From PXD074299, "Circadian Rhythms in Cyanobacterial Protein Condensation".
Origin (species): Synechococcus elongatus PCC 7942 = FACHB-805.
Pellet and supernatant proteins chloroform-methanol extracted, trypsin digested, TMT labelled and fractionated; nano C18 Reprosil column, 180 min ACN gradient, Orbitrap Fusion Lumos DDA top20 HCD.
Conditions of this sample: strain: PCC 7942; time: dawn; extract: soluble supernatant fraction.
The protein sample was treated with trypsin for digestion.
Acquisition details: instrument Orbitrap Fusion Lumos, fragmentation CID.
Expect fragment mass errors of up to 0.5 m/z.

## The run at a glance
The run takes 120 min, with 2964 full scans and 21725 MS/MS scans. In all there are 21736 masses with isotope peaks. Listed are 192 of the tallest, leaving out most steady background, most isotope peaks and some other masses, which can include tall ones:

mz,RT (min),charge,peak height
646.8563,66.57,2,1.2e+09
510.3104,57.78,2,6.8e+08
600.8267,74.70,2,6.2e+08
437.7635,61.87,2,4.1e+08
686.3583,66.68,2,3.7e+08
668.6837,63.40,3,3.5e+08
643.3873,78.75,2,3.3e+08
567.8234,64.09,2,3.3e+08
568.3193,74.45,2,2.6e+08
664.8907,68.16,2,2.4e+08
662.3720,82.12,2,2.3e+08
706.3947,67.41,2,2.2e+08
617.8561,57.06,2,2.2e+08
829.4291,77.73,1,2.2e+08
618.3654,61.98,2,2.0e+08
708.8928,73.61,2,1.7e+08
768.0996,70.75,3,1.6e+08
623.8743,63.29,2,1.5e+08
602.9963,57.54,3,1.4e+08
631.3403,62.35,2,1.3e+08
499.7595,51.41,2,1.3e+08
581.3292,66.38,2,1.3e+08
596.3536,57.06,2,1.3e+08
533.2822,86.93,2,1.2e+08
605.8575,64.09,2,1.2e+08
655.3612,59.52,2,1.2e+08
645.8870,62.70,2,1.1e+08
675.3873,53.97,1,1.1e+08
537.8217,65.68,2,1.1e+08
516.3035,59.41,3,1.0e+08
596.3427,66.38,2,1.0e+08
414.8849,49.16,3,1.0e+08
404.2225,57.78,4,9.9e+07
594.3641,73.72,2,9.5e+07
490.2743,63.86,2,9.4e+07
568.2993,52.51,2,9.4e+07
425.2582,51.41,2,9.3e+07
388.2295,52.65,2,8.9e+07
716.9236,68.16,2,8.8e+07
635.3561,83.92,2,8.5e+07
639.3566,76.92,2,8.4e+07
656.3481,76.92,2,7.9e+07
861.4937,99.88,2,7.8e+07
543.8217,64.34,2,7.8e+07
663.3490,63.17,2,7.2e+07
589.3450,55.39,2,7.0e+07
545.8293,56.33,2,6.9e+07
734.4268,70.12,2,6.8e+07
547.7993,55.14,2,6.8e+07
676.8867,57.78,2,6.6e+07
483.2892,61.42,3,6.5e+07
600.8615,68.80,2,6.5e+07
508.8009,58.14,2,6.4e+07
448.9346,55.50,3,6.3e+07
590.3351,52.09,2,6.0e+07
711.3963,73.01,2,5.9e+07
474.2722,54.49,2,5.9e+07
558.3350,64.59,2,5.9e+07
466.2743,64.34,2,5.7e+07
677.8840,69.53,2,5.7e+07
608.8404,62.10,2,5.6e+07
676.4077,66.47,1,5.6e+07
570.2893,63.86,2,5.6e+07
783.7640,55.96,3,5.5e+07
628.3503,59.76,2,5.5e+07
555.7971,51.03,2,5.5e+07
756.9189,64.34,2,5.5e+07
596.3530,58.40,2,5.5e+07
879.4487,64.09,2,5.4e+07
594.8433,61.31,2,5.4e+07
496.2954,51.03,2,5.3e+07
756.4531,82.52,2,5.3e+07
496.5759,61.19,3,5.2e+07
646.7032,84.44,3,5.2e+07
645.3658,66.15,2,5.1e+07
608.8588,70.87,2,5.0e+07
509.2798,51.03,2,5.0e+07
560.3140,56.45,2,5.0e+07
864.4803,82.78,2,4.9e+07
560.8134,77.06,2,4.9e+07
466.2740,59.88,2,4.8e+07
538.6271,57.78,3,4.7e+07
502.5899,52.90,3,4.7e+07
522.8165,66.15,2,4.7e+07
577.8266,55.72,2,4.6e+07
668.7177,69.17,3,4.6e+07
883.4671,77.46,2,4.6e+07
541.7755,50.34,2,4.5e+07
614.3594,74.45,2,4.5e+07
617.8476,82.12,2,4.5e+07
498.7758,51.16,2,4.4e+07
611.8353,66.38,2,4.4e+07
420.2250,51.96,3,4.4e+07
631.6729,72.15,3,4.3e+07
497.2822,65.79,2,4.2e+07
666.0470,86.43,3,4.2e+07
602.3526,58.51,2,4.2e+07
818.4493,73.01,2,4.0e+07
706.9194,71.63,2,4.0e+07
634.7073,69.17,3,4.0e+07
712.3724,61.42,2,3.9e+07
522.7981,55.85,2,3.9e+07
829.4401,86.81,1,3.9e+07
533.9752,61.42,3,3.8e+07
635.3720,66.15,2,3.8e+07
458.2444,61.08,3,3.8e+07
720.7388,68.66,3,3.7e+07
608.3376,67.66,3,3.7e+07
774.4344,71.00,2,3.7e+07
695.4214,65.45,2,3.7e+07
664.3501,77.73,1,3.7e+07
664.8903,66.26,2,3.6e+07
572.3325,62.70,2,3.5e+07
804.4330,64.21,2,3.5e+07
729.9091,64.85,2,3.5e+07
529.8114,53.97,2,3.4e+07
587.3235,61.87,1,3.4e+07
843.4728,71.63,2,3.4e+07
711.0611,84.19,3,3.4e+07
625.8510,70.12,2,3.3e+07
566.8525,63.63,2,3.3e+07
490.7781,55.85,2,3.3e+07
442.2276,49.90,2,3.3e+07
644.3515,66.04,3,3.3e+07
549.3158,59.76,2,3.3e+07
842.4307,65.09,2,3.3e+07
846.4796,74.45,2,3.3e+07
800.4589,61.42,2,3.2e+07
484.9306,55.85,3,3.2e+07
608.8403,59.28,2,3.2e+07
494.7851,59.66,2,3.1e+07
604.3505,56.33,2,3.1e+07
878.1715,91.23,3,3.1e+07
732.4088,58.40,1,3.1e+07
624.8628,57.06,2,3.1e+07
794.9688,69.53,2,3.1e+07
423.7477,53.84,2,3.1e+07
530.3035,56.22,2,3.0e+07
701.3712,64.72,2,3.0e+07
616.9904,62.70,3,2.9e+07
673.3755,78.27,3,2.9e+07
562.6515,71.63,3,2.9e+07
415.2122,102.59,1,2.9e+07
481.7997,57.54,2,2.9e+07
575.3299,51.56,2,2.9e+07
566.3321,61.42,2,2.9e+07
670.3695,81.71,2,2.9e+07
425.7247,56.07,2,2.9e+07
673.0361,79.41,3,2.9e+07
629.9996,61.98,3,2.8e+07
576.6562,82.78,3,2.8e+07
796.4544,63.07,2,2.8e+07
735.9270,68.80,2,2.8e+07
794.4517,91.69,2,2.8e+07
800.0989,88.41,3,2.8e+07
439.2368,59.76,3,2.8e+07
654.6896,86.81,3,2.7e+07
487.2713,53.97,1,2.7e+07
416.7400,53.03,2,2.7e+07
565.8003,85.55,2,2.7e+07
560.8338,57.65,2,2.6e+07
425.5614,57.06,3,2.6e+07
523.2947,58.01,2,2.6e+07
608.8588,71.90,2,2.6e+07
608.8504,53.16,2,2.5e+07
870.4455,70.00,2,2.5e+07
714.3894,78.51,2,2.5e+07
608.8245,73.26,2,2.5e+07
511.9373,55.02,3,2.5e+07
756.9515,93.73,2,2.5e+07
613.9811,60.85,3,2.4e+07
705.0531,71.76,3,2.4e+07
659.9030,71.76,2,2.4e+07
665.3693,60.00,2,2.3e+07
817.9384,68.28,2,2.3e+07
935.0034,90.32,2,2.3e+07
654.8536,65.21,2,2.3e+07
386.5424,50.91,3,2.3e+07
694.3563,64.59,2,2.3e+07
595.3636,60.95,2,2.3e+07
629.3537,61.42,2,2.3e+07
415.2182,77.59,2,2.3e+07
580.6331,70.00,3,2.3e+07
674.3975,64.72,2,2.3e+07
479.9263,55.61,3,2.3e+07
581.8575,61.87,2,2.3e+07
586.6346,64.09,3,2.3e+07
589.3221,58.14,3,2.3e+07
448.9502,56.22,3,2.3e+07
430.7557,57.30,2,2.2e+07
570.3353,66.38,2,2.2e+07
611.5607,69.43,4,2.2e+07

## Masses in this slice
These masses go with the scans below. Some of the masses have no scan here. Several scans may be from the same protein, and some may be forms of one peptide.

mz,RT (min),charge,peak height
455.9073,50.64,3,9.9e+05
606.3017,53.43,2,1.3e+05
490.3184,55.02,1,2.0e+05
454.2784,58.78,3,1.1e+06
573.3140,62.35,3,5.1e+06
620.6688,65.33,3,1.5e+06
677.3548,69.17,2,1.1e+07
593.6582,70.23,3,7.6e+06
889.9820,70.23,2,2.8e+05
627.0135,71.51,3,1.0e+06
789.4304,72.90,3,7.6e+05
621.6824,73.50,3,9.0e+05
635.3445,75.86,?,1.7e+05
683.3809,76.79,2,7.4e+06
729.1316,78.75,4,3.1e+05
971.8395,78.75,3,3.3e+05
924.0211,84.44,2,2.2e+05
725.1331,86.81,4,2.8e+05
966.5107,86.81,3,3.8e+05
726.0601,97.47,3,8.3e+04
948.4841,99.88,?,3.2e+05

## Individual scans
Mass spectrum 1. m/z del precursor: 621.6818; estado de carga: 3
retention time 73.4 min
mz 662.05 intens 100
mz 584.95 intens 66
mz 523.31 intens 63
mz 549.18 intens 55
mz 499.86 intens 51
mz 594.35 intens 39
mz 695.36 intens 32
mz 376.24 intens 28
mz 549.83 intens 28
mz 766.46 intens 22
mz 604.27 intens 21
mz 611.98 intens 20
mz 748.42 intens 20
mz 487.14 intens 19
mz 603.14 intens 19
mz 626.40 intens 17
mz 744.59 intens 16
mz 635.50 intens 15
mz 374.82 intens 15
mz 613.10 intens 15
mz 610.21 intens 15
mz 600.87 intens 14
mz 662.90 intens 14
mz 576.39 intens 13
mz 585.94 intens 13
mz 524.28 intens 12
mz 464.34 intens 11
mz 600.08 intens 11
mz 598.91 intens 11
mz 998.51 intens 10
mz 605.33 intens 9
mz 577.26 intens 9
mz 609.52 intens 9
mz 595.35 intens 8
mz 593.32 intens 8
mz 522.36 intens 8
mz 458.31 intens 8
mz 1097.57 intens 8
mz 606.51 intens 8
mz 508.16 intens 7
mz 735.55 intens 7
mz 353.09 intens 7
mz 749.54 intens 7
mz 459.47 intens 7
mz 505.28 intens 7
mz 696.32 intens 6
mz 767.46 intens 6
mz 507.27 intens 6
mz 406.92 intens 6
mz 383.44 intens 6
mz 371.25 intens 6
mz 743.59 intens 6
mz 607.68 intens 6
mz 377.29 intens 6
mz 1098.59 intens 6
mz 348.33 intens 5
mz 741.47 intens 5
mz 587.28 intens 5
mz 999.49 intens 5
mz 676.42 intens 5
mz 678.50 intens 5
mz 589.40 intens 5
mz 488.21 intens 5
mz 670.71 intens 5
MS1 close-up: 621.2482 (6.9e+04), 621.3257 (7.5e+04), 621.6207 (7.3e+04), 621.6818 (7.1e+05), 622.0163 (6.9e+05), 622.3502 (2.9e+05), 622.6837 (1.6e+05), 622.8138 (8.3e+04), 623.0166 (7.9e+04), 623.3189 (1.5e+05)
Identified fragments:
y1 +K(+229.16)	376.24
y2 +M(+15.99)	523.31
y3 +A	594.35
y4 +T	695.36
y4++	348.33
y5 +A	766.46
b2 +(+229.16)-LD	458.31
b5 +PSV	741.47
b7++ +AD	464.34
b8 +A	998.51
b8++	499.86
b9 +V	1097.57
b9++	549.18
b10++ +A	584.95
b11++ +T	635.50
b13++ +AM(+15.99)	744.59
y2-H2O	505.28
y5-H2O	748.42
b11-H2O++	626.40
b12-H2O++	662.05
y1 isotope	377.29
y2 isotope	524.28
y3 isotope	595.35
y4 isotope	696.32
y5-H2O isotope	749.54
y5 isotope	767.46
b8 isotope	999.49
b9 isotope	1098.59
Suggested sequence: (+229.16)-LDPSVADAVATAM(+15.99)K(+229.16)
Estimated confidence: near certain
Protein: Glutamate-ammonia ligase, glutamine synthetase type III (Synpcc7942_0169, Q31RW8)

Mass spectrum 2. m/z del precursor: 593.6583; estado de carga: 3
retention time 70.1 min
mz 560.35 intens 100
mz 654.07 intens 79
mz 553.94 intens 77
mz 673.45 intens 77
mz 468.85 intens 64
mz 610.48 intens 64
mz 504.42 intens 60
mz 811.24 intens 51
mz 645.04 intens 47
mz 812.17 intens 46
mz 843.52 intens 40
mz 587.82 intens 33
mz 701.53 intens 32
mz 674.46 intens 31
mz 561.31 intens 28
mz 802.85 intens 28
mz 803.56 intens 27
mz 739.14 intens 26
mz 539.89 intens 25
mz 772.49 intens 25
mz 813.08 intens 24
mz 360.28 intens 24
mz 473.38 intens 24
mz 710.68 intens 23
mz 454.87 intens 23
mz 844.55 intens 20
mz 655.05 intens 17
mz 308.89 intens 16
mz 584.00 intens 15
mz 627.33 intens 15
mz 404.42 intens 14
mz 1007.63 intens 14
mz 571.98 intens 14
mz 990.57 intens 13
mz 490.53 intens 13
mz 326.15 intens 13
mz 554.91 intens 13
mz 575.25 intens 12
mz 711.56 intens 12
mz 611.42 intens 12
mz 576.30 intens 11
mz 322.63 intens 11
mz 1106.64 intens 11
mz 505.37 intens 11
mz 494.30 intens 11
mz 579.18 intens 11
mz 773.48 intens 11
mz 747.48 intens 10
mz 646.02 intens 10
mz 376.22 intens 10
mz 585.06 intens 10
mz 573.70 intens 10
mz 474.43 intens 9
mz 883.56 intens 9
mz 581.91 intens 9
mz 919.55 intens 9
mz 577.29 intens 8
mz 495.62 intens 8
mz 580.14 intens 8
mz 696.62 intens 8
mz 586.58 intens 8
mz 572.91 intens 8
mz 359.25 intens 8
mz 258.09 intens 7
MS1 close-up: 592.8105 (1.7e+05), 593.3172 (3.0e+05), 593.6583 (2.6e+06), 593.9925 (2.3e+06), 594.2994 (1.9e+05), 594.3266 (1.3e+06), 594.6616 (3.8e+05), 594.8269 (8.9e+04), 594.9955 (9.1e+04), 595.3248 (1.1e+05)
Identified fragments:
y3 +GQR	360.28
y4 +L	473.38
y5 +S	560.35
y6 +L	673.45
y7 +V	772.49
y8 +A	843.52
b1 +(+229.16)-E	359.25
b2++ +R	258.09
b3++ +E	322.63
b4++ +Y	404.42
b5++ +E	468.85
b6 +A	1007.63
b6++	504.42
b7 +V	1106.64
b7++	553.94
b8++ +L	610.48
b9++ +S	654.07
b11++ +LG	739.14
b3-NH3	627.33
b9-H2O++	645.04
b10-H2O++	701.53
b10++ or y12++	710.68
prec-H2O+++	587.82
y4 isotope	474.43
y5 isotope	561.31
y6 isotope	674.46
y7 isotope	773.48
y8 isotope	844.55
Suggested sequence: (+229.16)-EREYEAVLSLGQR
Estimated confidence: near certain
Protein: Uncharacterized protein (Synpcc7942_0682, Q31QF5)

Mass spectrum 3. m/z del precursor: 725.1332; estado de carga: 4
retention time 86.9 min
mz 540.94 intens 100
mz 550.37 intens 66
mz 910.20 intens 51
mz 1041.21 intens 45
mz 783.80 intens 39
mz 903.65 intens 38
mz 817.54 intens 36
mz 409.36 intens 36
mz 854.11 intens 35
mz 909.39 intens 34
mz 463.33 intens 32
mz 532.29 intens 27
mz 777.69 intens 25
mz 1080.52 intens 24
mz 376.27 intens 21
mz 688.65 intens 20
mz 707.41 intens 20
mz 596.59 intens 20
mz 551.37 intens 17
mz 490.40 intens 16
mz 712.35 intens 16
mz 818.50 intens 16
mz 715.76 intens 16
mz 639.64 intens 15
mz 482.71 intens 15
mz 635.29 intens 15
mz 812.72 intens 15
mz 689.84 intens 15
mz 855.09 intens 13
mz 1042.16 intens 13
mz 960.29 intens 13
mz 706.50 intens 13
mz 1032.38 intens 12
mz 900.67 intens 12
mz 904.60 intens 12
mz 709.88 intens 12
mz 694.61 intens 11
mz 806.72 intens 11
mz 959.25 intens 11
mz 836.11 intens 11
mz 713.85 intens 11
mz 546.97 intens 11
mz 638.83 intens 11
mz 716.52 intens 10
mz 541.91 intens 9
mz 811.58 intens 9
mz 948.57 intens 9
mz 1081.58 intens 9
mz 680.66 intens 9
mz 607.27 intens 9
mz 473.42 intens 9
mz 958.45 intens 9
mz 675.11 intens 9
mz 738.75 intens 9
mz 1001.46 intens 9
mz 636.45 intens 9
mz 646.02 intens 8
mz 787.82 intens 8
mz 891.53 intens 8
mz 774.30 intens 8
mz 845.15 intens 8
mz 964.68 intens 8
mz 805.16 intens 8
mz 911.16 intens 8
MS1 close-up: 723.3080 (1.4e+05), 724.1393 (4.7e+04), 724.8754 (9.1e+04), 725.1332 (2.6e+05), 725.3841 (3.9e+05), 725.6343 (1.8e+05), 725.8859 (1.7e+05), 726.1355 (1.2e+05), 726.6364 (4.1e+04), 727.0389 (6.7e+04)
Identified fragments:
y1 +K(+229.16)	376.27
y2 +S	463.33
y3 +S	550.37
y6 +PGL	817.54
y6++	409.36
y7 +F	964.68
y8++ +Q	546.97
y10++ +VV	646.02
y13++ +AEM	811.58
y15++ +PV	909.39
y16++ +T	960.29
b7	1080.52
b7++	540.94
b13++	854.11
b14++ +V	903.65
b16++ +QF	1041.21
y3 isotope	551.37
y6 isotope	818.50
b7 isotope	1081.58
Suggested sequence: (+229.16)-YTQDNQTPVAEMVVQFPGLSSK(+229.16)
Estimated confidence: near certain
Protein: Single-stranded DNA-binding protein (Synpcc7942_0079, Q31S58)

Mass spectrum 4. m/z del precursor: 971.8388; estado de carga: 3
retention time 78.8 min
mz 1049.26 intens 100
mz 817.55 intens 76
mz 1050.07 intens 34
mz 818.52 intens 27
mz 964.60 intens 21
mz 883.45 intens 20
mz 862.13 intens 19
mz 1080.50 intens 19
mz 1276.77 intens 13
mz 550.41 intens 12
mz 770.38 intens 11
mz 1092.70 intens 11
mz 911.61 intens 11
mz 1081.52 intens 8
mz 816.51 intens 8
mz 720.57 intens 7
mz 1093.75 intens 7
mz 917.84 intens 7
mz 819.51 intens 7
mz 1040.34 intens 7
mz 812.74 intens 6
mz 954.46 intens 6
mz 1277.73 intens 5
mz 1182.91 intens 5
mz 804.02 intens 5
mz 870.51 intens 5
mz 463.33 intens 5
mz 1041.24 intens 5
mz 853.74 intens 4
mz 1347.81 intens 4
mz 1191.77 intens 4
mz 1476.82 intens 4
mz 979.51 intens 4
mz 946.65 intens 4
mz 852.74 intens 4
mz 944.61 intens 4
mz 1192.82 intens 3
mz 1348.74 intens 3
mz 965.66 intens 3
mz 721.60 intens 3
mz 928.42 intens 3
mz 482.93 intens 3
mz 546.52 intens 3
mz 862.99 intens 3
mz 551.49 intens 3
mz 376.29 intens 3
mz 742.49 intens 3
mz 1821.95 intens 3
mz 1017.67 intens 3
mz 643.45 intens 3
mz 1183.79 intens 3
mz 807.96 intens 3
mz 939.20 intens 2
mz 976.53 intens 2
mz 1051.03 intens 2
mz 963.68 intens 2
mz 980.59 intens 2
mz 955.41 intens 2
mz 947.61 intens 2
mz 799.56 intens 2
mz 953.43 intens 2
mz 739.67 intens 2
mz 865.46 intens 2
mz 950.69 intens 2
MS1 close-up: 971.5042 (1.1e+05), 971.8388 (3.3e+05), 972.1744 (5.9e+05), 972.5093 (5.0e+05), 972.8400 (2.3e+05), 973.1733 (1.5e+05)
Relative to scan 3, the neutral mass is about 15.99 Da heavier. The peaks in common include scan 3's b7, y1, y2, y3, y6 and y7. Moved by the same mass, divided by the ion's charge: scan 3's b13++ to 862.13, b14++ to 911.61, b16++ to 1049.26.
Identified fragments:
y1 +K(+229.16)	376.29
y2 +S	463.33
y3 +S	550.41
y5 +GL	720.57
y6 +P	817.55
y7 +F	964.60
y7++	482.93
y8 +Q	1092.70
y9 +V	1191.77
b6	979.51
b7 +T	1080.50
b9 +PV	1276.77
b10 +A	1347.81
b11 +E	1476.82
b13++ +M(+15.99)V	862.13
b14 +V	1821.95
b14++	911.61
b16++ +QF	1049.26
y6-H2O	799.56
y7-H2O	946.65
y3 isotope	551.49
y5 isotope	721.60
y6 isotope	818.52
y7 isotope	965.66
b6 isotope	980.59
b7 isotope	1081.52
y8 isotope	1093.75
y9 isotope	1192.82
b9 isotope	1277.73
b10 isotope	1348.74
Suggested sequence: (+229.16)-YTQDNQTPVAEM(+15.99)VVQFPGLSSK(+229.16)
Estimated confidence: near certain
Protein: Single-stranded DNA-binding protein (Synpcc7942_0079, Q31S58)

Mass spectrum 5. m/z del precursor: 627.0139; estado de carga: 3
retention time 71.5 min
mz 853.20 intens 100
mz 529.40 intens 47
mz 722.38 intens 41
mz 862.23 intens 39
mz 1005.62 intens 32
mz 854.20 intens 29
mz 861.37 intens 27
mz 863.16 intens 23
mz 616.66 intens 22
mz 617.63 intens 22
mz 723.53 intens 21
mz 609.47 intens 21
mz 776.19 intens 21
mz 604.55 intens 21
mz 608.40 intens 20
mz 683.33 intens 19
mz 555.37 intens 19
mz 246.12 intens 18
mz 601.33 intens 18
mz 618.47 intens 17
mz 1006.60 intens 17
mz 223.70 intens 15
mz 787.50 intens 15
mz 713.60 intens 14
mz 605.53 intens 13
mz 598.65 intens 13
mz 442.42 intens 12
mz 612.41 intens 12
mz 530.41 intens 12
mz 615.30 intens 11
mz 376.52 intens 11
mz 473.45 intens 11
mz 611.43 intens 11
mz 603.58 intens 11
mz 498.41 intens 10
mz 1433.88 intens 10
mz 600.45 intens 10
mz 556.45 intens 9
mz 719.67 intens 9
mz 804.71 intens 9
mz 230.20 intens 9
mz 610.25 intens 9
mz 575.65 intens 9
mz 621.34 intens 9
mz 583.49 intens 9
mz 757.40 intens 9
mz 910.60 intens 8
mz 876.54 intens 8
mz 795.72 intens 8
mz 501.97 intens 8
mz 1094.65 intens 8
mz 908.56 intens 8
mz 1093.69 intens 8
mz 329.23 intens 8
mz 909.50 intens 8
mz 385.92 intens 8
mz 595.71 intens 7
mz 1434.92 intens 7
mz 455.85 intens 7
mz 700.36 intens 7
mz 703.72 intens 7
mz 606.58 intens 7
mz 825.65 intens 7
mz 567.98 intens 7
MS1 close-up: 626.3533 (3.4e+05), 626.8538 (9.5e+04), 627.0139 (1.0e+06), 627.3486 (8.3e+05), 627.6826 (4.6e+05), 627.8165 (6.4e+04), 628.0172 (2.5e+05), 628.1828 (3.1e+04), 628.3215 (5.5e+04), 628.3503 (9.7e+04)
Identified fragments:
y3++ +RDR	223.70
y11++	598.65
y13++ +LQ	719.67
y14++ +L	776.19
b1 +(+229.16)-V	329.23
b4 +LLQ	683.33
b5++ +S	385.92
b12	1433.88
b13++ +R	795.72
b14++ +D	853.20
y5-NH3	601.33
y6-NH3	700.36
b7-H2O	910.60
b7-H2O++	455.85
b8-H2O++	529.40
b2 or y12+++	442.42
b3 or y10++	555.37
prec-H2O+++	621.34
b12 isotope	1434.92
Suggested sequence: (+229.16)-VLLQSASFSVGDRDR
Estimated confidence: near certain
Protein: ATPase (Synpcc7942_1381, Q31NF8)

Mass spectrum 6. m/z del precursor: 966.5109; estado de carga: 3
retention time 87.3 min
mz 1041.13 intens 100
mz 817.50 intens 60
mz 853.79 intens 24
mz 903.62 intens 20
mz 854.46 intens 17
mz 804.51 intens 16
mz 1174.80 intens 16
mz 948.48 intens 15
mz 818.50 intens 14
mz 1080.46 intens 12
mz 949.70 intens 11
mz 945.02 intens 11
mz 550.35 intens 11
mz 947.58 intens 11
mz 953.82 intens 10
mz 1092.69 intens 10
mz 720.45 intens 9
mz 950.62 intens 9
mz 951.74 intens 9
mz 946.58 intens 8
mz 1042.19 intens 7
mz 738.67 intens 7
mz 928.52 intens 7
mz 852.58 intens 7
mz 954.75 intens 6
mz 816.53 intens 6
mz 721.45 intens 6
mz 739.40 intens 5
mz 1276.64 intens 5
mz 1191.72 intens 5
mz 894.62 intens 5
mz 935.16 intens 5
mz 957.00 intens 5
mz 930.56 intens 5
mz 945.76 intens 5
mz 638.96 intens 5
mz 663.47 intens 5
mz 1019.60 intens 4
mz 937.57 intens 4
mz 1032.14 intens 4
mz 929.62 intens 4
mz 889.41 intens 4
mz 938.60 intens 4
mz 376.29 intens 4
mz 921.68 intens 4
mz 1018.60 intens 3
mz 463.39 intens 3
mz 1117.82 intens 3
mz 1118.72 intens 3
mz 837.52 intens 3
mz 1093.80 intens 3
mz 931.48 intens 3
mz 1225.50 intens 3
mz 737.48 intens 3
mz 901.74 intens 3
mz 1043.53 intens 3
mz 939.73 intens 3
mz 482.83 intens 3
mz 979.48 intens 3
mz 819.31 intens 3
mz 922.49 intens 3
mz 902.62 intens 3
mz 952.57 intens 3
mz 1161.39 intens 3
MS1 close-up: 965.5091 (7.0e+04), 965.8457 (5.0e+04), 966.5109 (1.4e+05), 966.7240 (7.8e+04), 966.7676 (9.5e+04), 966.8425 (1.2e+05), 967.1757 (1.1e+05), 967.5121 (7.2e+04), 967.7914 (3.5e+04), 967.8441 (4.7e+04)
The same neutral mass as scan 3, in a different charge state and at about the same time. The peaks in common include that scan's b7, b13++, b14++, b16++, y1, y2, y3 and y6.
Identified fragments:
y1 +K(+229.16)	376.29
y2 +S	463.39
y3 +S	550.35
y4 +L	663.47
y5 +G	720.45
y6 +P	817.50
y7++ +F	482.83
y8 +Q	1092.69
y9 +V	1191.72
b4	737.48
b6 +NQ	979.48
b7 +T	1080.46
b9 +PV	1276.64
b12++ +AEM	804.51
b13++ +V	853.79
b14++ +V	903.62
b16++ +QF	1041.13
b19++ +PGL	1174.80
y7-H2O	946.58
y7-NH3	947.58
y6 isotope	818.50
y8 isotope	1093.80
Suggested sequence: (+229.16)-YTQDNQTPVAEMVVQFPGLSSK(+229.16)
Estimated confidence: near certain
Protein: Single-stranded DNA-binding protein (Synpcc7942_0079, Q31S58)

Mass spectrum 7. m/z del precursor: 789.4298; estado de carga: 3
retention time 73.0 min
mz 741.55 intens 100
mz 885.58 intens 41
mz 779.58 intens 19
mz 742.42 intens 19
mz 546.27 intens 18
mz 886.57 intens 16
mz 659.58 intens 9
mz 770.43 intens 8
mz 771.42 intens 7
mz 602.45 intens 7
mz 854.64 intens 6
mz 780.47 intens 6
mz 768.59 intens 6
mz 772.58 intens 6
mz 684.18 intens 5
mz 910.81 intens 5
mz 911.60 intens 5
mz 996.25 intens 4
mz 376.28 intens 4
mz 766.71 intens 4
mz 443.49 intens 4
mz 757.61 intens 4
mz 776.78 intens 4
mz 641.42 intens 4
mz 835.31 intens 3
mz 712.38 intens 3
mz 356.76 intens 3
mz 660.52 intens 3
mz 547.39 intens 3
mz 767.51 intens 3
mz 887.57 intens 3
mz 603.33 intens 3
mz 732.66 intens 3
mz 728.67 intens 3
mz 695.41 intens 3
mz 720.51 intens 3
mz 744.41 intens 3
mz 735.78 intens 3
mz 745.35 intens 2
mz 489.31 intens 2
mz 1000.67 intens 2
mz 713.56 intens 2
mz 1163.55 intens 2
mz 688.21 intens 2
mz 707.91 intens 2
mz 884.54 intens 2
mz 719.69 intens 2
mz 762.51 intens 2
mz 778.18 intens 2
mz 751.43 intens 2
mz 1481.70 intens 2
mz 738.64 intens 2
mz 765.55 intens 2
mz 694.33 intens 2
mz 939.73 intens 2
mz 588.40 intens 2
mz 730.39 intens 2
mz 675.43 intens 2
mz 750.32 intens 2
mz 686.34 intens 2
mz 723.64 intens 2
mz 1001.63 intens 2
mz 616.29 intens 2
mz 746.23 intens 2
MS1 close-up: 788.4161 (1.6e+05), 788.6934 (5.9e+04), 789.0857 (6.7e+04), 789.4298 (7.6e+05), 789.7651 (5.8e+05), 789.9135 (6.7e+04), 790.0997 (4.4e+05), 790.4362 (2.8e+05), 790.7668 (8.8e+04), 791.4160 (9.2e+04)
Identified fragments:
y1 +K(+229.16)	376.28
y2 +L	489.31
y3 +G	546.27
y4 +L	659.58
y6 +PE	885.58
y6++	443.49
y7 +D	1000.67
y8 +Y	1163.55
b4	712.38
b4++	356.76
b8++	602.45
b10 +YD	1481.70
b10++	741.55
b12++ +PE	854.64
b15++ +LGL	996.25
y4-H2O	641.42
y5-H2O	770.43
b4-NH3	695.41
y3 isotope	547.39
y4 isotope	660.52
y6 isotope	886.57
y7 isotope	1001.63
Suggested sequence: (+229.16)-NRPDSYQIYDPELGLK(+229.16)
Estimated confidence: near certain
Protein: Nuclease SbcCD subunit C (Synpcc7942_2009, Q31LN0)

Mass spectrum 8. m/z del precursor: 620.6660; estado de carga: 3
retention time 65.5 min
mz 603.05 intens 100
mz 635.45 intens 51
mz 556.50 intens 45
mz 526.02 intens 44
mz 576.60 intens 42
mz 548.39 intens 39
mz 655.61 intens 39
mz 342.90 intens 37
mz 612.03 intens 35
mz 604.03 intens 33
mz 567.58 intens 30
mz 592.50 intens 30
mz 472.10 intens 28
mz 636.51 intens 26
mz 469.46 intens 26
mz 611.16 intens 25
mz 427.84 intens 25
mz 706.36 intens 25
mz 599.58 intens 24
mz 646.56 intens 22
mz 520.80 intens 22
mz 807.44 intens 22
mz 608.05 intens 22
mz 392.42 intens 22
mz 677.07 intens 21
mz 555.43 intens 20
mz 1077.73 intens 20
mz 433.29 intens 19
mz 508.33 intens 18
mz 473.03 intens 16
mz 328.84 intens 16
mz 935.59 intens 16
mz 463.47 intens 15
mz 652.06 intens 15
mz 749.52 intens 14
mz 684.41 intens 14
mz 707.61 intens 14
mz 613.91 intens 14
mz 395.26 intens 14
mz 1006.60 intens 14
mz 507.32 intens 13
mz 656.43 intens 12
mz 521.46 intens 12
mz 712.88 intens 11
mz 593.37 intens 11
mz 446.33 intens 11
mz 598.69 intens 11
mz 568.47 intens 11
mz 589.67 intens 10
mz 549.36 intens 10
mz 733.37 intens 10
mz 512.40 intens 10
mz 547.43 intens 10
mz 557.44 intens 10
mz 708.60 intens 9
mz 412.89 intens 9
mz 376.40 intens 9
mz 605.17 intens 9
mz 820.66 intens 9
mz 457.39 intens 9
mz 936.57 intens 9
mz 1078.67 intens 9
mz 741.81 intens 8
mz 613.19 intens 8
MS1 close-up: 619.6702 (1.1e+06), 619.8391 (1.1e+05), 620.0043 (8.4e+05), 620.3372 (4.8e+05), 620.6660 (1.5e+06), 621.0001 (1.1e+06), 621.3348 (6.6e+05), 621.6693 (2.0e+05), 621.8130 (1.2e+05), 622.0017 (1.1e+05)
Identified fragments:
y3 +GYR	395.26
y4 +I	508.33
y6 +LQ	749.52
y7 +A	820.66
y8 +D	935.59
y9 +A	1006.60
y10 +A	1077.73
b2 +(+229.16)-SE	446.33
b4 +TH	684.41
b4++	342.90
b5++ +V	392.42
b6++ +A	427.84
b7++ +A	463.47
b8++ +D	520.80
b9++ +A	556.50
b11++ +LQ	677.07
b12++ +I	733.37
b3 or b9-H2O++	547.43
y8 isotope	936.57
y10 isotope	1078.67
Suggested sequence: (+229.16)-SETHVAADALQIGYR
Estimated confidence: near certain
Protein: Rieske domain-containing protein (Synpcc7942_2035, Q31LK4)

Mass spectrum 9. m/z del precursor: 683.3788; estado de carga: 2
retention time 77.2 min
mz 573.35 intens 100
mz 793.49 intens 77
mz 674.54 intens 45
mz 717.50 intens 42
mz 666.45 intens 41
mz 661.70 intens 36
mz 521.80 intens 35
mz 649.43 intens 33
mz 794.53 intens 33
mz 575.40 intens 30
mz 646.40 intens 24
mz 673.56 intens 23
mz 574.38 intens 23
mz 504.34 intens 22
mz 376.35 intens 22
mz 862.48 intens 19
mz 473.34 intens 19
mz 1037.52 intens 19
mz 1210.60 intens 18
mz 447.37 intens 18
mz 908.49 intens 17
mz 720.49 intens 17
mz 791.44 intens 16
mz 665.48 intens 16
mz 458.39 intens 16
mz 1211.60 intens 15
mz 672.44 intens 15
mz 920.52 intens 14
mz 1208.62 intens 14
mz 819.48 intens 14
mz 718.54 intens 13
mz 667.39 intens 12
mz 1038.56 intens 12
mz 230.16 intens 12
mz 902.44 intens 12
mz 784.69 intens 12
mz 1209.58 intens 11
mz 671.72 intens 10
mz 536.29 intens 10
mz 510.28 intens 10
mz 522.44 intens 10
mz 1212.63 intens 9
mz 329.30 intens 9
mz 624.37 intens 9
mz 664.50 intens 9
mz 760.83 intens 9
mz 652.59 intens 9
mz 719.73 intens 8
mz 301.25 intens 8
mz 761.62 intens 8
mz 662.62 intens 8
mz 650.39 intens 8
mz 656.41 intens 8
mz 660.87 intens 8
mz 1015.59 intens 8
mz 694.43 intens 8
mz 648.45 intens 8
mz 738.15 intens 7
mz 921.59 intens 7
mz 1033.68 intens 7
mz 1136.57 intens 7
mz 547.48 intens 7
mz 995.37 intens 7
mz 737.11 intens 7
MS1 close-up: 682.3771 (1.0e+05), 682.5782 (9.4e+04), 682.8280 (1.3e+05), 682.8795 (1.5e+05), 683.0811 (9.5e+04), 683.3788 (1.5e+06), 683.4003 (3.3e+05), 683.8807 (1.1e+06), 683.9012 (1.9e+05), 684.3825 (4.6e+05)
Identified fragments: no ion series assigned
Suggested sequence: unknown

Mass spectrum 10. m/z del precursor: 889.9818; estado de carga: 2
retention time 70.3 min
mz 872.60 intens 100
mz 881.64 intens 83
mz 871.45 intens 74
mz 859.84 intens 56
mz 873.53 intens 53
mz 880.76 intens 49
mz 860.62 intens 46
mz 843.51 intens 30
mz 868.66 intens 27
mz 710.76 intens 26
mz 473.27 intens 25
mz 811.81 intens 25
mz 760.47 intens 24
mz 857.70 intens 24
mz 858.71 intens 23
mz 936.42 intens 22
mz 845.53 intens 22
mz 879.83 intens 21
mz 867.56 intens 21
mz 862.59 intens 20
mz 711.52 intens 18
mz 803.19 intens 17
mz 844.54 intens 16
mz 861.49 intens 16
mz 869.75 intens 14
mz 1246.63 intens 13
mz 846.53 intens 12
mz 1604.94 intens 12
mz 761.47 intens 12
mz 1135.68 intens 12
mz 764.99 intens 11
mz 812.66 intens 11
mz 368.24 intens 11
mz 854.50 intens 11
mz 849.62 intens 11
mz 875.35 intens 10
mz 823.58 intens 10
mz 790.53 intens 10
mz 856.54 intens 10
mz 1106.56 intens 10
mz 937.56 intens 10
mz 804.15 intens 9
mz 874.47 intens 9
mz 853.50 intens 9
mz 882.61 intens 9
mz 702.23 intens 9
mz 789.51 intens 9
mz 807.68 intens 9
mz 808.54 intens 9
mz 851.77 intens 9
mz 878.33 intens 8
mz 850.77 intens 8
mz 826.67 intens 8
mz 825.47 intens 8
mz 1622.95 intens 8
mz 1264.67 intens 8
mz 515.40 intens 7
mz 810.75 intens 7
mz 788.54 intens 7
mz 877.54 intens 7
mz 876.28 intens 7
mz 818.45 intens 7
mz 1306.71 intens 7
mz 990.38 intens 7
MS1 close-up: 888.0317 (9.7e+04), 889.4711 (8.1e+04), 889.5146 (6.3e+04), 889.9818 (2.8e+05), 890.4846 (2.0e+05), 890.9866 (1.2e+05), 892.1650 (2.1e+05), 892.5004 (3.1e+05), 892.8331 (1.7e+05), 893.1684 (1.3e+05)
Same neutral mass as scan 2, in a different charge state and at about the same time. The peaks in common include scan 2's b7, y4 and y8.
Identified fragments:
y4	473.27
y8	843.51
y10 +YE	1135.68
y11 +E	1264.67
b2 +(+229.16)-ER	515.40
b5 +EYE	936.42
b7 +AV	1106.56
b9 +LS	1306.71
b12 +LGQ	1604.94
y8-H2O	825.47
y11-H2O	1246.63
b4-H2O	789.51
b4-NH3	790.53
b6-NH3	990.38
prec-H2O++	880.76
y8 isotope	844.54
b5 isotope	937.56
Suggested sequence: (+229.16)-EREYEAVLSLGQR
Estimated confidence: near certain
Protein: Uncharacterized protein (Synpcc7942_0682, Q31QF5)

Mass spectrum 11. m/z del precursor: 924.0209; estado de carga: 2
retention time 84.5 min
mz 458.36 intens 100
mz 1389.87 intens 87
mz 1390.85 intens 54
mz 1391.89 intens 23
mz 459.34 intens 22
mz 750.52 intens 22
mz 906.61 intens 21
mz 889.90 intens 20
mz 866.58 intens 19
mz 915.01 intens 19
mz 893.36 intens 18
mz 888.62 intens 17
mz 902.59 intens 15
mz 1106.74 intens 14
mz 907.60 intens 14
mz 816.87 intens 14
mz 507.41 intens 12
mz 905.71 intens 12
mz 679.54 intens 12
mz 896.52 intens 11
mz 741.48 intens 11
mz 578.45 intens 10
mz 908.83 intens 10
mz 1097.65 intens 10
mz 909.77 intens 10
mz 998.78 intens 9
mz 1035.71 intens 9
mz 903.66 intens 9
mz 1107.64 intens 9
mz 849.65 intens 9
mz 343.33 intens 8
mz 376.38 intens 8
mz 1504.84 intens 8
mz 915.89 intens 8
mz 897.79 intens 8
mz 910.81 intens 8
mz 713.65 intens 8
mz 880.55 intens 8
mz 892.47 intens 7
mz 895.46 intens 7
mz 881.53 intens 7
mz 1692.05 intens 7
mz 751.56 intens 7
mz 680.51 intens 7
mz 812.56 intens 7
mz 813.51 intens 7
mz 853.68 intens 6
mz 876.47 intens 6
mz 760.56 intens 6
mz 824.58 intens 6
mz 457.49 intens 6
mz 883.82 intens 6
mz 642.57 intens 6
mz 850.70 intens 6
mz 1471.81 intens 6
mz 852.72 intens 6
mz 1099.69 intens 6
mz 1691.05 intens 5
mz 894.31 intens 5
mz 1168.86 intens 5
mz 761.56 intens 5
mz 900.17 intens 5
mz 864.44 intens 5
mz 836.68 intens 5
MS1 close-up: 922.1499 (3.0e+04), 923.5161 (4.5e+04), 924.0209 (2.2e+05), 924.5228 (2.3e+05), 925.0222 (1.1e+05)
Compared with scan 1, the neutral mass is about 16.00 Da lighter. Recurring here: scan 1's b2, b5, b9 and y1. Moved by the same mass: scan 1's y2 to 507.41, y3 to 578.45, y4 to 679.54, y5 to 750.52.
Identified fragments:
y1 +K(+229.16)	376.38
y2 +M	507.41
y3 +A	578.45
y4 +T	679.54
y5 +A	750.52
y6 +V	849.65
y8 +DA	1035.71
y9 +A	1106.74
y12 +PSV	1389.87
y13 +D	1504.84
b1 +(+229.16)-L	343.33
b2 +D	458.36
b4 +PS	642.57
b5 +V	741.48
b6 +A	812.56
b9 +DAV	1097.65
b10 +A	1168.86
b13 +TAM	1471.81
y7-H2O	902.59
prec-H2O++	915.01
b2 isotope	459.34
y4 isotope	680.51
y5 isotope	751.56
y6 isotope	850.70
y7-H2O isotope	903.66
y9 isotope	1107.64
y12 isotope	1390.85
Suggested sequence: (+229.16)-LDPSVADAVATAMK(+229.16)
Estimated confidence: near certain
Protein: Glutamate-ammonia ligase, glutamine synthetase type III (Synpcc7942_0169, Q31RW8)

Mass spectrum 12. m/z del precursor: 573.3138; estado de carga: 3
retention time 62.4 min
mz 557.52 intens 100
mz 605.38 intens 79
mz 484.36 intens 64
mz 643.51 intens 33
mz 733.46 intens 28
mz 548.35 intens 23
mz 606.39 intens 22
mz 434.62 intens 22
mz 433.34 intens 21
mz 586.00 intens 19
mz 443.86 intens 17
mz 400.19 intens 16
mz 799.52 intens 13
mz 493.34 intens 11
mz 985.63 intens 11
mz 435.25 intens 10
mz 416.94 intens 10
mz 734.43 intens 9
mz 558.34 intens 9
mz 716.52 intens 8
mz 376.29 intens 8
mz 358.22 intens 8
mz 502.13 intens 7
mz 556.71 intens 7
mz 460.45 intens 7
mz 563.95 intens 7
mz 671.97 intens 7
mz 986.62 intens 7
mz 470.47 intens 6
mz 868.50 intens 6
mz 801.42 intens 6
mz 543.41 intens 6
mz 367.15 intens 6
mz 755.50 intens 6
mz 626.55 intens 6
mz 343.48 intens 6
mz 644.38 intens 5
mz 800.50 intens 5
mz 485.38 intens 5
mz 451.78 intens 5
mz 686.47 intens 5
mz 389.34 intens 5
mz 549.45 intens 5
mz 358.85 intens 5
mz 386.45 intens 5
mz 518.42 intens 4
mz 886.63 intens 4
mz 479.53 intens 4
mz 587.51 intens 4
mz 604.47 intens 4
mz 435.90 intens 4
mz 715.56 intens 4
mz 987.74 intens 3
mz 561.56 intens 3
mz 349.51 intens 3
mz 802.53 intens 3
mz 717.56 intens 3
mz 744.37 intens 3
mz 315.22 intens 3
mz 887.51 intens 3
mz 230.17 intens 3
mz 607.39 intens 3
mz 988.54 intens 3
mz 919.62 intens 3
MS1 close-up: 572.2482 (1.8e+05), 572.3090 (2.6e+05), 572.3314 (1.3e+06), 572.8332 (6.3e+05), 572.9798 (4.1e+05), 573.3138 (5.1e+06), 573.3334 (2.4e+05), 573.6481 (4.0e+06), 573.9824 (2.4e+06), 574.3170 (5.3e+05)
Identified fragments:
y1 +K(+229.16)	376.29
y2 +G	433.34
y3 +D	548.35
y4 +G	605.38
y5 +Q	733.46
y6++ +V	416.94
y7 +S	919.62
y7++	460.45
b4	686.47
b5 +I	799.52
b5++	400.19
b6 +S	886.63
b6++	443.86
b7 +V	985.63
b7++	493.34
b8++ +Q	557.52
b9++ +G	586.00
b10++ +D	643.51
b11++ +G	671.97
b6-H2O	868.50
b7-H2O++	484.36
y3 isotope	549.45
y4 isotope	606.39
y5 isotope	734.43
b5 isotope	800.50
b6 isotope	887.51
b7 isotope	986.62
Suggested sequence: (+229.16)-HDGFISVQGDGK(+229.16)
Estimated confidence: near certain
Protein: Glutamate-ammonia ligase, glutamine synthetase type III (Synpcc7942_0169, Q31RW8)

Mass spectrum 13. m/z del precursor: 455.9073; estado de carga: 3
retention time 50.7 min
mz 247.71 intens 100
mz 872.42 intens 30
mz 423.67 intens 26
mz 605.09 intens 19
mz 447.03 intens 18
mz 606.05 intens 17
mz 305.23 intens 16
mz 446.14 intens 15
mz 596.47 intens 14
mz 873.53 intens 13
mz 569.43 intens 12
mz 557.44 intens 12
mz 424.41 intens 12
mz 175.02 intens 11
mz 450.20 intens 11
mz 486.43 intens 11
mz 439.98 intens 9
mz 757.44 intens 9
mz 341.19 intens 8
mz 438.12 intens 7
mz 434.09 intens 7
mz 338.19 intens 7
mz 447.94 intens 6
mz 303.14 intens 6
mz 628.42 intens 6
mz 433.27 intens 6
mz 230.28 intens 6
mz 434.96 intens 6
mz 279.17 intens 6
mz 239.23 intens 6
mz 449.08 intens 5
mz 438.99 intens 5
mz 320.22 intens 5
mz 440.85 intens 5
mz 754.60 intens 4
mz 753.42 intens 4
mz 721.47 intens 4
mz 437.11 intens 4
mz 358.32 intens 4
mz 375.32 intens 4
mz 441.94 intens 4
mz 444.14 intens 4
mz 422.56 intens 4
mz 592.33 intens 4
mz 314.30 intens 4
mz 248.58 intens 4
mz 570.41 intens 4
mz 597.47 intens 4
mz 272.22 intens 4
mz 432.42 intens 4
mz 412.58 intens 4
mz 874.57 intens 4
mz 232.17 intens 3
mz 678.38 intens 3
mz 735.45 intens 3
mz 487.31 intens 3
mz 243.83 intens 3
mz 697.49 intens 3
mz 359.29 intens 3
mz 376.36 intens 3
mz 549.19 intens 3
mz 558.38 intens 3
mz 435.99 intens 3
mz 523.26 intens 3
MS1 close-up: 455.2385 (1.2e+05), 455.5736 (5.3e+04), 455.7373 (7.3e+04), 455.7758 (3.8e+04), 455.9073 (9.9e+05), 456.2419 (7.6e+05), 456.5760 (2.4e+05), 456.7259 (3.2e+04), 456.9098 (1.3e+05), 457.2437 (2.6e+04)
Identified fragments:
y1 +R	175.02
y3++ +YR	247.71
y4++ +D	305.23
b1 +(+229.16)-Q	358.32
b2 +Q	486.43
b3 +A	557.44
b4 +A	628.42
b5 +E	757.44
b6 +D	872.42
b8++ +YR	596.47
prec-H2O+++	450.20
b2 isotope	487.31
b3 isotope	558.38
b6 isotope	873.53
Suggested sequence: (+229.16)-QQAAEDYRR
Estimated confidence: near certain
Protein: Nuclease SbcCD subunit C (Synpcc7942_2009, Q31LN0)

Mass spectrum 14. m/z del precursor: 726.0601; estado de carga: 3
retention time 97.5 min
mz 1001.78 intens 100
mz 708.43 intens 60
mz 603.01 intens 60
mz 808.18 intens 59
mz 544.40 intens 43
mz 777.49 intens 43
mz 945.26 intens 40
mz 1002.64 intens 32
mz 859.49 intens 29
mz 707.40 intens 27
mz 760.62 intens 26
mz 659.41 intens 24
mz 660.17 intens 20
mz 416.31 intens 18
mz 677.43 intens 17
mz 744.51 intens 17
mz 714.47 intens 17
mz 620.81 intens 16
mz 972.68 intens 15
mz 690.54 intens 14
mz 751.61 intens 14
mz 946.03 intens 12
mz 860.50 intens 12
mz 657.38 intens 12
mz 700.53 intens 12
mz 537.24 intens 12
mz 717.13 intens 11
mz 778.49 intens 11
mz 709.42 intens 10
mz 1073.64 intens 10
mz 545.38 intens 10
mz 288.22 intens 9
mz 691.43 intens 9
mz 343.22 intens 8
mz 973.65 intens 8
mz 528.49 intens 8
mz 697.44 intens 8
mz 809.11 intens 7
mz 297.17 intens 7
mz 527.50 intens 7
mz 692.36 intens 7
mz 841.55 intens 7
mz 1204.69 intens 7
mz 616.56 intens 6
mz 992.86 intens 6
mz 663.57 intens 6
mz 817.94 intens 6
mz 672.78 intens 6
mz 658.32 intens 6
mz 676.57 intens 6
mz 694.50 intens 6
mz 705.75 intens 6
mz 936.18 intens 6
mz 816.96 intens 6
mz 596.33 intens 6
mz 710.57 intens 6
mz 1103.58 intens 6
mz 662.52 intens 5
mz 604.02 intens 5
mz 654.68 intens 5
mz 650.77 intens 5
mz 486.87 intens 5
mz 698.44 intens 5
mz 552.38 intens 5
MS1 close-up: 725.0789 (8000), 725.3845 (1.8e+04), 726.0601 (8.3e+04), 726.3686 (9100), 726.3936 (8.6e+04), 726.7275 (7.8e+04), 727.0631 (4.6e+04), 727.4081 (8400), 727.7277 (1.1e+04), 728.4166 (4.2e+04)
Identified fragments:
y2 +LR	288.22
y3 +Q	416.31
y4 +Q	544.40
y5 +L	657.38
y6 +S	744.51
y7 +D	859.49
y8 +L	972.68
y8++	486.87
y9 +M	1103.58
y9++	552.38
y10++ +Q	616.56
y12++ +PA	700.53
b1 +(+229.16)-L	343.22
b4 +FEG	676.57
b5 +T	777.49
b8 +PAQ	1073.64
b8++	537.24
b9 +M	1204.69
b9++	603.01
b10++ +L	659.41
b11++ +D	717.13
b12++ +S	760.62
b13++ +L	816.96
b15++ +QQ	945.26
b16++ +L	1001.78
y7-H2O	841.55
b8-H2O++	528.49
b13-H2O++	808.18
b15-H2O++	936.18
y4 isotope	545.38
b5 isotope	778.49
y7 isotope	860.50
y8 isotope	973.65
Suggested sequence: (+229.16)-LFEGTPAQMLDSLQQLR
Estimated confidence: near certain
Protein: Hydroxyacylglutathione hydrolase (gloB, Q31ND6)

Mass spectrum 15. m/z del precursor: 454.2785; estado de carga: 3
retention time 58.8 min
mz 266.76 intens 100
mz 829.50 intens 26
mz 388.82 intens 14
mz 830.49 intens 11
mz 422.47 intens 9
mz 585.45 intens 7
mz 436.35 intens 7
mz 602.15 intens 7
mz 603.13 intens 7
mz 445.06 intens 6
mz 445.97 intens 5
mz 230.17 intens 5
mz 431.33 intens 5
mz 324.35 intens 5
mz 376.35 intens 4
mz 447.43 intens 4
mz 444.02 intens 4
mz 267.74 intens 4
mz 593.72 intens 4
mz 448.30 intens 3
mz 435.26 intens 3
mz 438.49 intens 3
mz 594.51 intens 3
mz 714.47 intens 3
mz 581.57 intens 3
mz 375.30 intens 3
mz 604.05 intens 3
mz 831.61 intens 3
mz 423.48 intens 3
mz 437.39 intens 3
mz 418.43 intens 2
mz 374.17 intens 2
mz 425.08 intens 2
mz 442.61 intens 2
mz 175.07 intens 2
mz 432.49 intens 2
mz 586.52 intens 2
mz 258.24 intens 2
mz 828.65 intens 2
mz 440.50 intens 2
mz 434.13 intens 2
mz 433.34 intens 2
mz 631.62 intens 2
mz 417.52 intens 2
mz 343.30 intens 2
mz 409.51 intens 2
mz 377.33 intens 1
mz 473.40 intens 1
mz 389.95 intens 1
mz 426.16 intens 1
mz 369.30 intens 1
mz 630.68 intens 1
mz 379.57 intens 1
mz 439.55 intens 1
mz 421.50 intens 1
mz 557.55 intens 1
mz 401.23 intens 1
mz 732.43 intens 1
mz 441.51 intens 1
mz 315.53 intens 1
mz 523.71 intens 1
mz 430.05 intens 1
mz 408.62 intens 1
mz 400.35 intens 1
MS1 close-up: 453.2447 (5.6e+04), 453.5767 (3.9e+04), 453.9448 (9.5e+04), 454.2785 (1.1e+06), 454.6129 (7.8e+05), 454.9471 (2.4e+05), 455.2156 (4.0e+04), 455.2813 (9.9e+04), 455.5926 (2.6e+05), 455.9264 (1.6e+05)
Identified fragments:
y2++ +K(+229.16)R	266.76
y4++ +ED	388.82
b3 +(+229.16)-IIE	585.45
b4 +E	714.47
b5 +D	829.50
b3 isotope	586.52
b5 isotope	830.49
Suggested sequence: (+229.16)-IIEEDK(+229.16)R
Estimated confidence: near certain
Protein: Rieske domain-containing protein (Synpcc7942_2035, Q31LK4)

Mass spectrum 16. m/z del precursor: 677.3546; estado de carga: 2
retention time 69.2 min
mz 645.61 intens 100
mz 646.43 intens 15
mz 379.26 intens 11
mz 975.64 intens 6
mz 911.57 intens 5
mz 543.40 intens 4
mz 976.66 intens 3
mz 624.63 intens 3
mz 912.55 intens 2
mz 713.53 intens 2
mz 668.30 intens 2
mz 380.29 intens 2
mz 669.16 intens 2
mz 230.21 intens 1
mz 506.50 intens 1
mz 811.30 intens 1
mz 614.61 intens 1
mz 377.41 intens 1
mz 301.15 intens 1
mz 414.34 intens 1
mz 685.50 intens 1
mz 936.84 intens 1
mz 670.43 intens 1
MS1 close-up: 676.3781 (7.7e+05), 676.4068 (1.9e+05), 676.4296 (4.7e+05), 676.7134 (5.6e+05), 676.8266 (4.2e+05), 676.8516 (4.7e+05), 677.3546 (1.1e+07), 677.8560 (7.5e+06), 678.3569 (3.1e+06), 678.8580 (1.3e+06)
Identified fragments:
y3 +GFR	379.26
b3 +(+229.16)-AIE	543.40
b5 +AV	713.53
b7 +M(+15.99)D	975.64
prec-H2O++	668.30
y3 isotope	380.29
b7 isotope	976.66
Suggested sequence: (+229.16)-AIEAVM(+15.99)DGFR
Estimated confidence: near certain
Protein: Adenosylhomocysteinase (ahcY, Q31QL9)

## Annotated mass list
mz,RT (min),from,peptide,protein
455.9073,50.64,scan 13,(+229.16)-QQAAEDYRR,Nuclease SbcCD subunit C (Q31LN0)
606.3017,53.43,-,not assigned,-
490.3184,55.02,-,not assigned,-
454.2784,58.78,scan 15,(+229.16)-IIEEDK(+229.16)R,Rieske domain-containing protein (Q31LK4)
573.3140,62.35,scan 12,(+229.16)-HDGFISVQGDGK(+229.16),"Glutamate-ammonia ligase, glutamine synthetase type III (Q31RW8)"
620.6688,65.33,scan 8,(+229.16)-SETHVAADALQIGYR,Rieske domain-containing protein (Q31LK4)
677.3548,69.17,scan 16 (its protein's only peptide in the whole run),(+229.16)-AIEAVM(+15.99)DGFR,ahcY (rests on one peptide)
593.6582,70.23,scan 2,(+229.16)-EREYEAVLSLGQR,Uncharacterized protein (Q31QF5)
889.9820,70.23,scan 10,(+229.16)-EREYEAVLSLGQR,Uncharacterized protein (Q31QF5)
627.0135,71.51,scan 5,(+229.16)-VLLQSASFSVGDRDR,ATPase (Q31NF8)
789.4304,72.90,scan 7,(+229.16)-NRPDSYQIYDPELGLK(+229.16),Nuclease SbcCD subunit C (Q31LN0)
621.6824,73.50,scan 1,(+229.16)-LDPSVADAVATAM(+15.99)K(+229.16),"Glutamate-ammonia ligase, glutamine synthetase type III (Q31RW8)"
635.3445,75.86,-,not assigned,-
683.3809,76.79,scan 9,not assigned,-
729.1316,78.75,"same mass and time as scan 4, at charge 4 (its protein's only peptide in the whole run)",(+229.16)-YTQDNQTPVAEM(+15.99)VVQFPGLSSK(+229.16),Single-stranded DNA-binding protein (Q31S58) (rests on one peptide)
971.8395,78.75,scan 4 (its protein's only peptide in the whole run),(+229.16)-YTQDNQTPVAEM(+15.99)VVQFPGLSSK(+229.16),Single-stranded DNA-binding protein (Q31S58) (rests on one peptide)
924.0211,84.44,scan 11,(+229.16)-LDPSVADAVATAMK(+229.16),"Glutamate-ammonia ligase, glutamine synthetase type III (Q31RW8)"
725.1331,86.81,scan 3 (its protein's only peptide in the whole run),(+229.16)-YTQDNQTPVAEMVVQFPGLSSK(+229.16),Single-stranded DNA-binding protein (Q31S58) (rests on one peptide)
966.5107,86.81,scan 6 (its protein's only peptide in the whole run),(+229.16)-YTQDNQTPVAEMVVQFPGLSSK(+229.16),Single-stranded DNA-binding protein (Q31S58) (rests on one peptide)
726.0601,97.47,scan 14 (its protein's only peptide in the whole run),(+229.16)-LFEGTPAQMLDSLQQLR,gloB (rests on one peptide)
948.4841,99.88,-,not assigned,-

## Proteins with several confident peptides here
- Scans 1, 11 and 12: 2 peptides of Glutamate-ammonia ligase, glutamine synthetase type III (Synpcc7942_0169, Q31RW8). These scans cover residues 64-77 and 103-114 of its 723 residues.
- Scans 7 and 13: 2 peptides of Nuclease SbcCD subunit C (Synpcc7942_2009, Q31LN0). These scans cover residues 91-106 and 659-667 of its 922 residues.
- Scans 8 and 15: 2 peptides of Rieske domain-containing protein (Synpcc7942_2035, Q31LK4). These scans cover residues 281-287 and 303-317 of its 345 residues.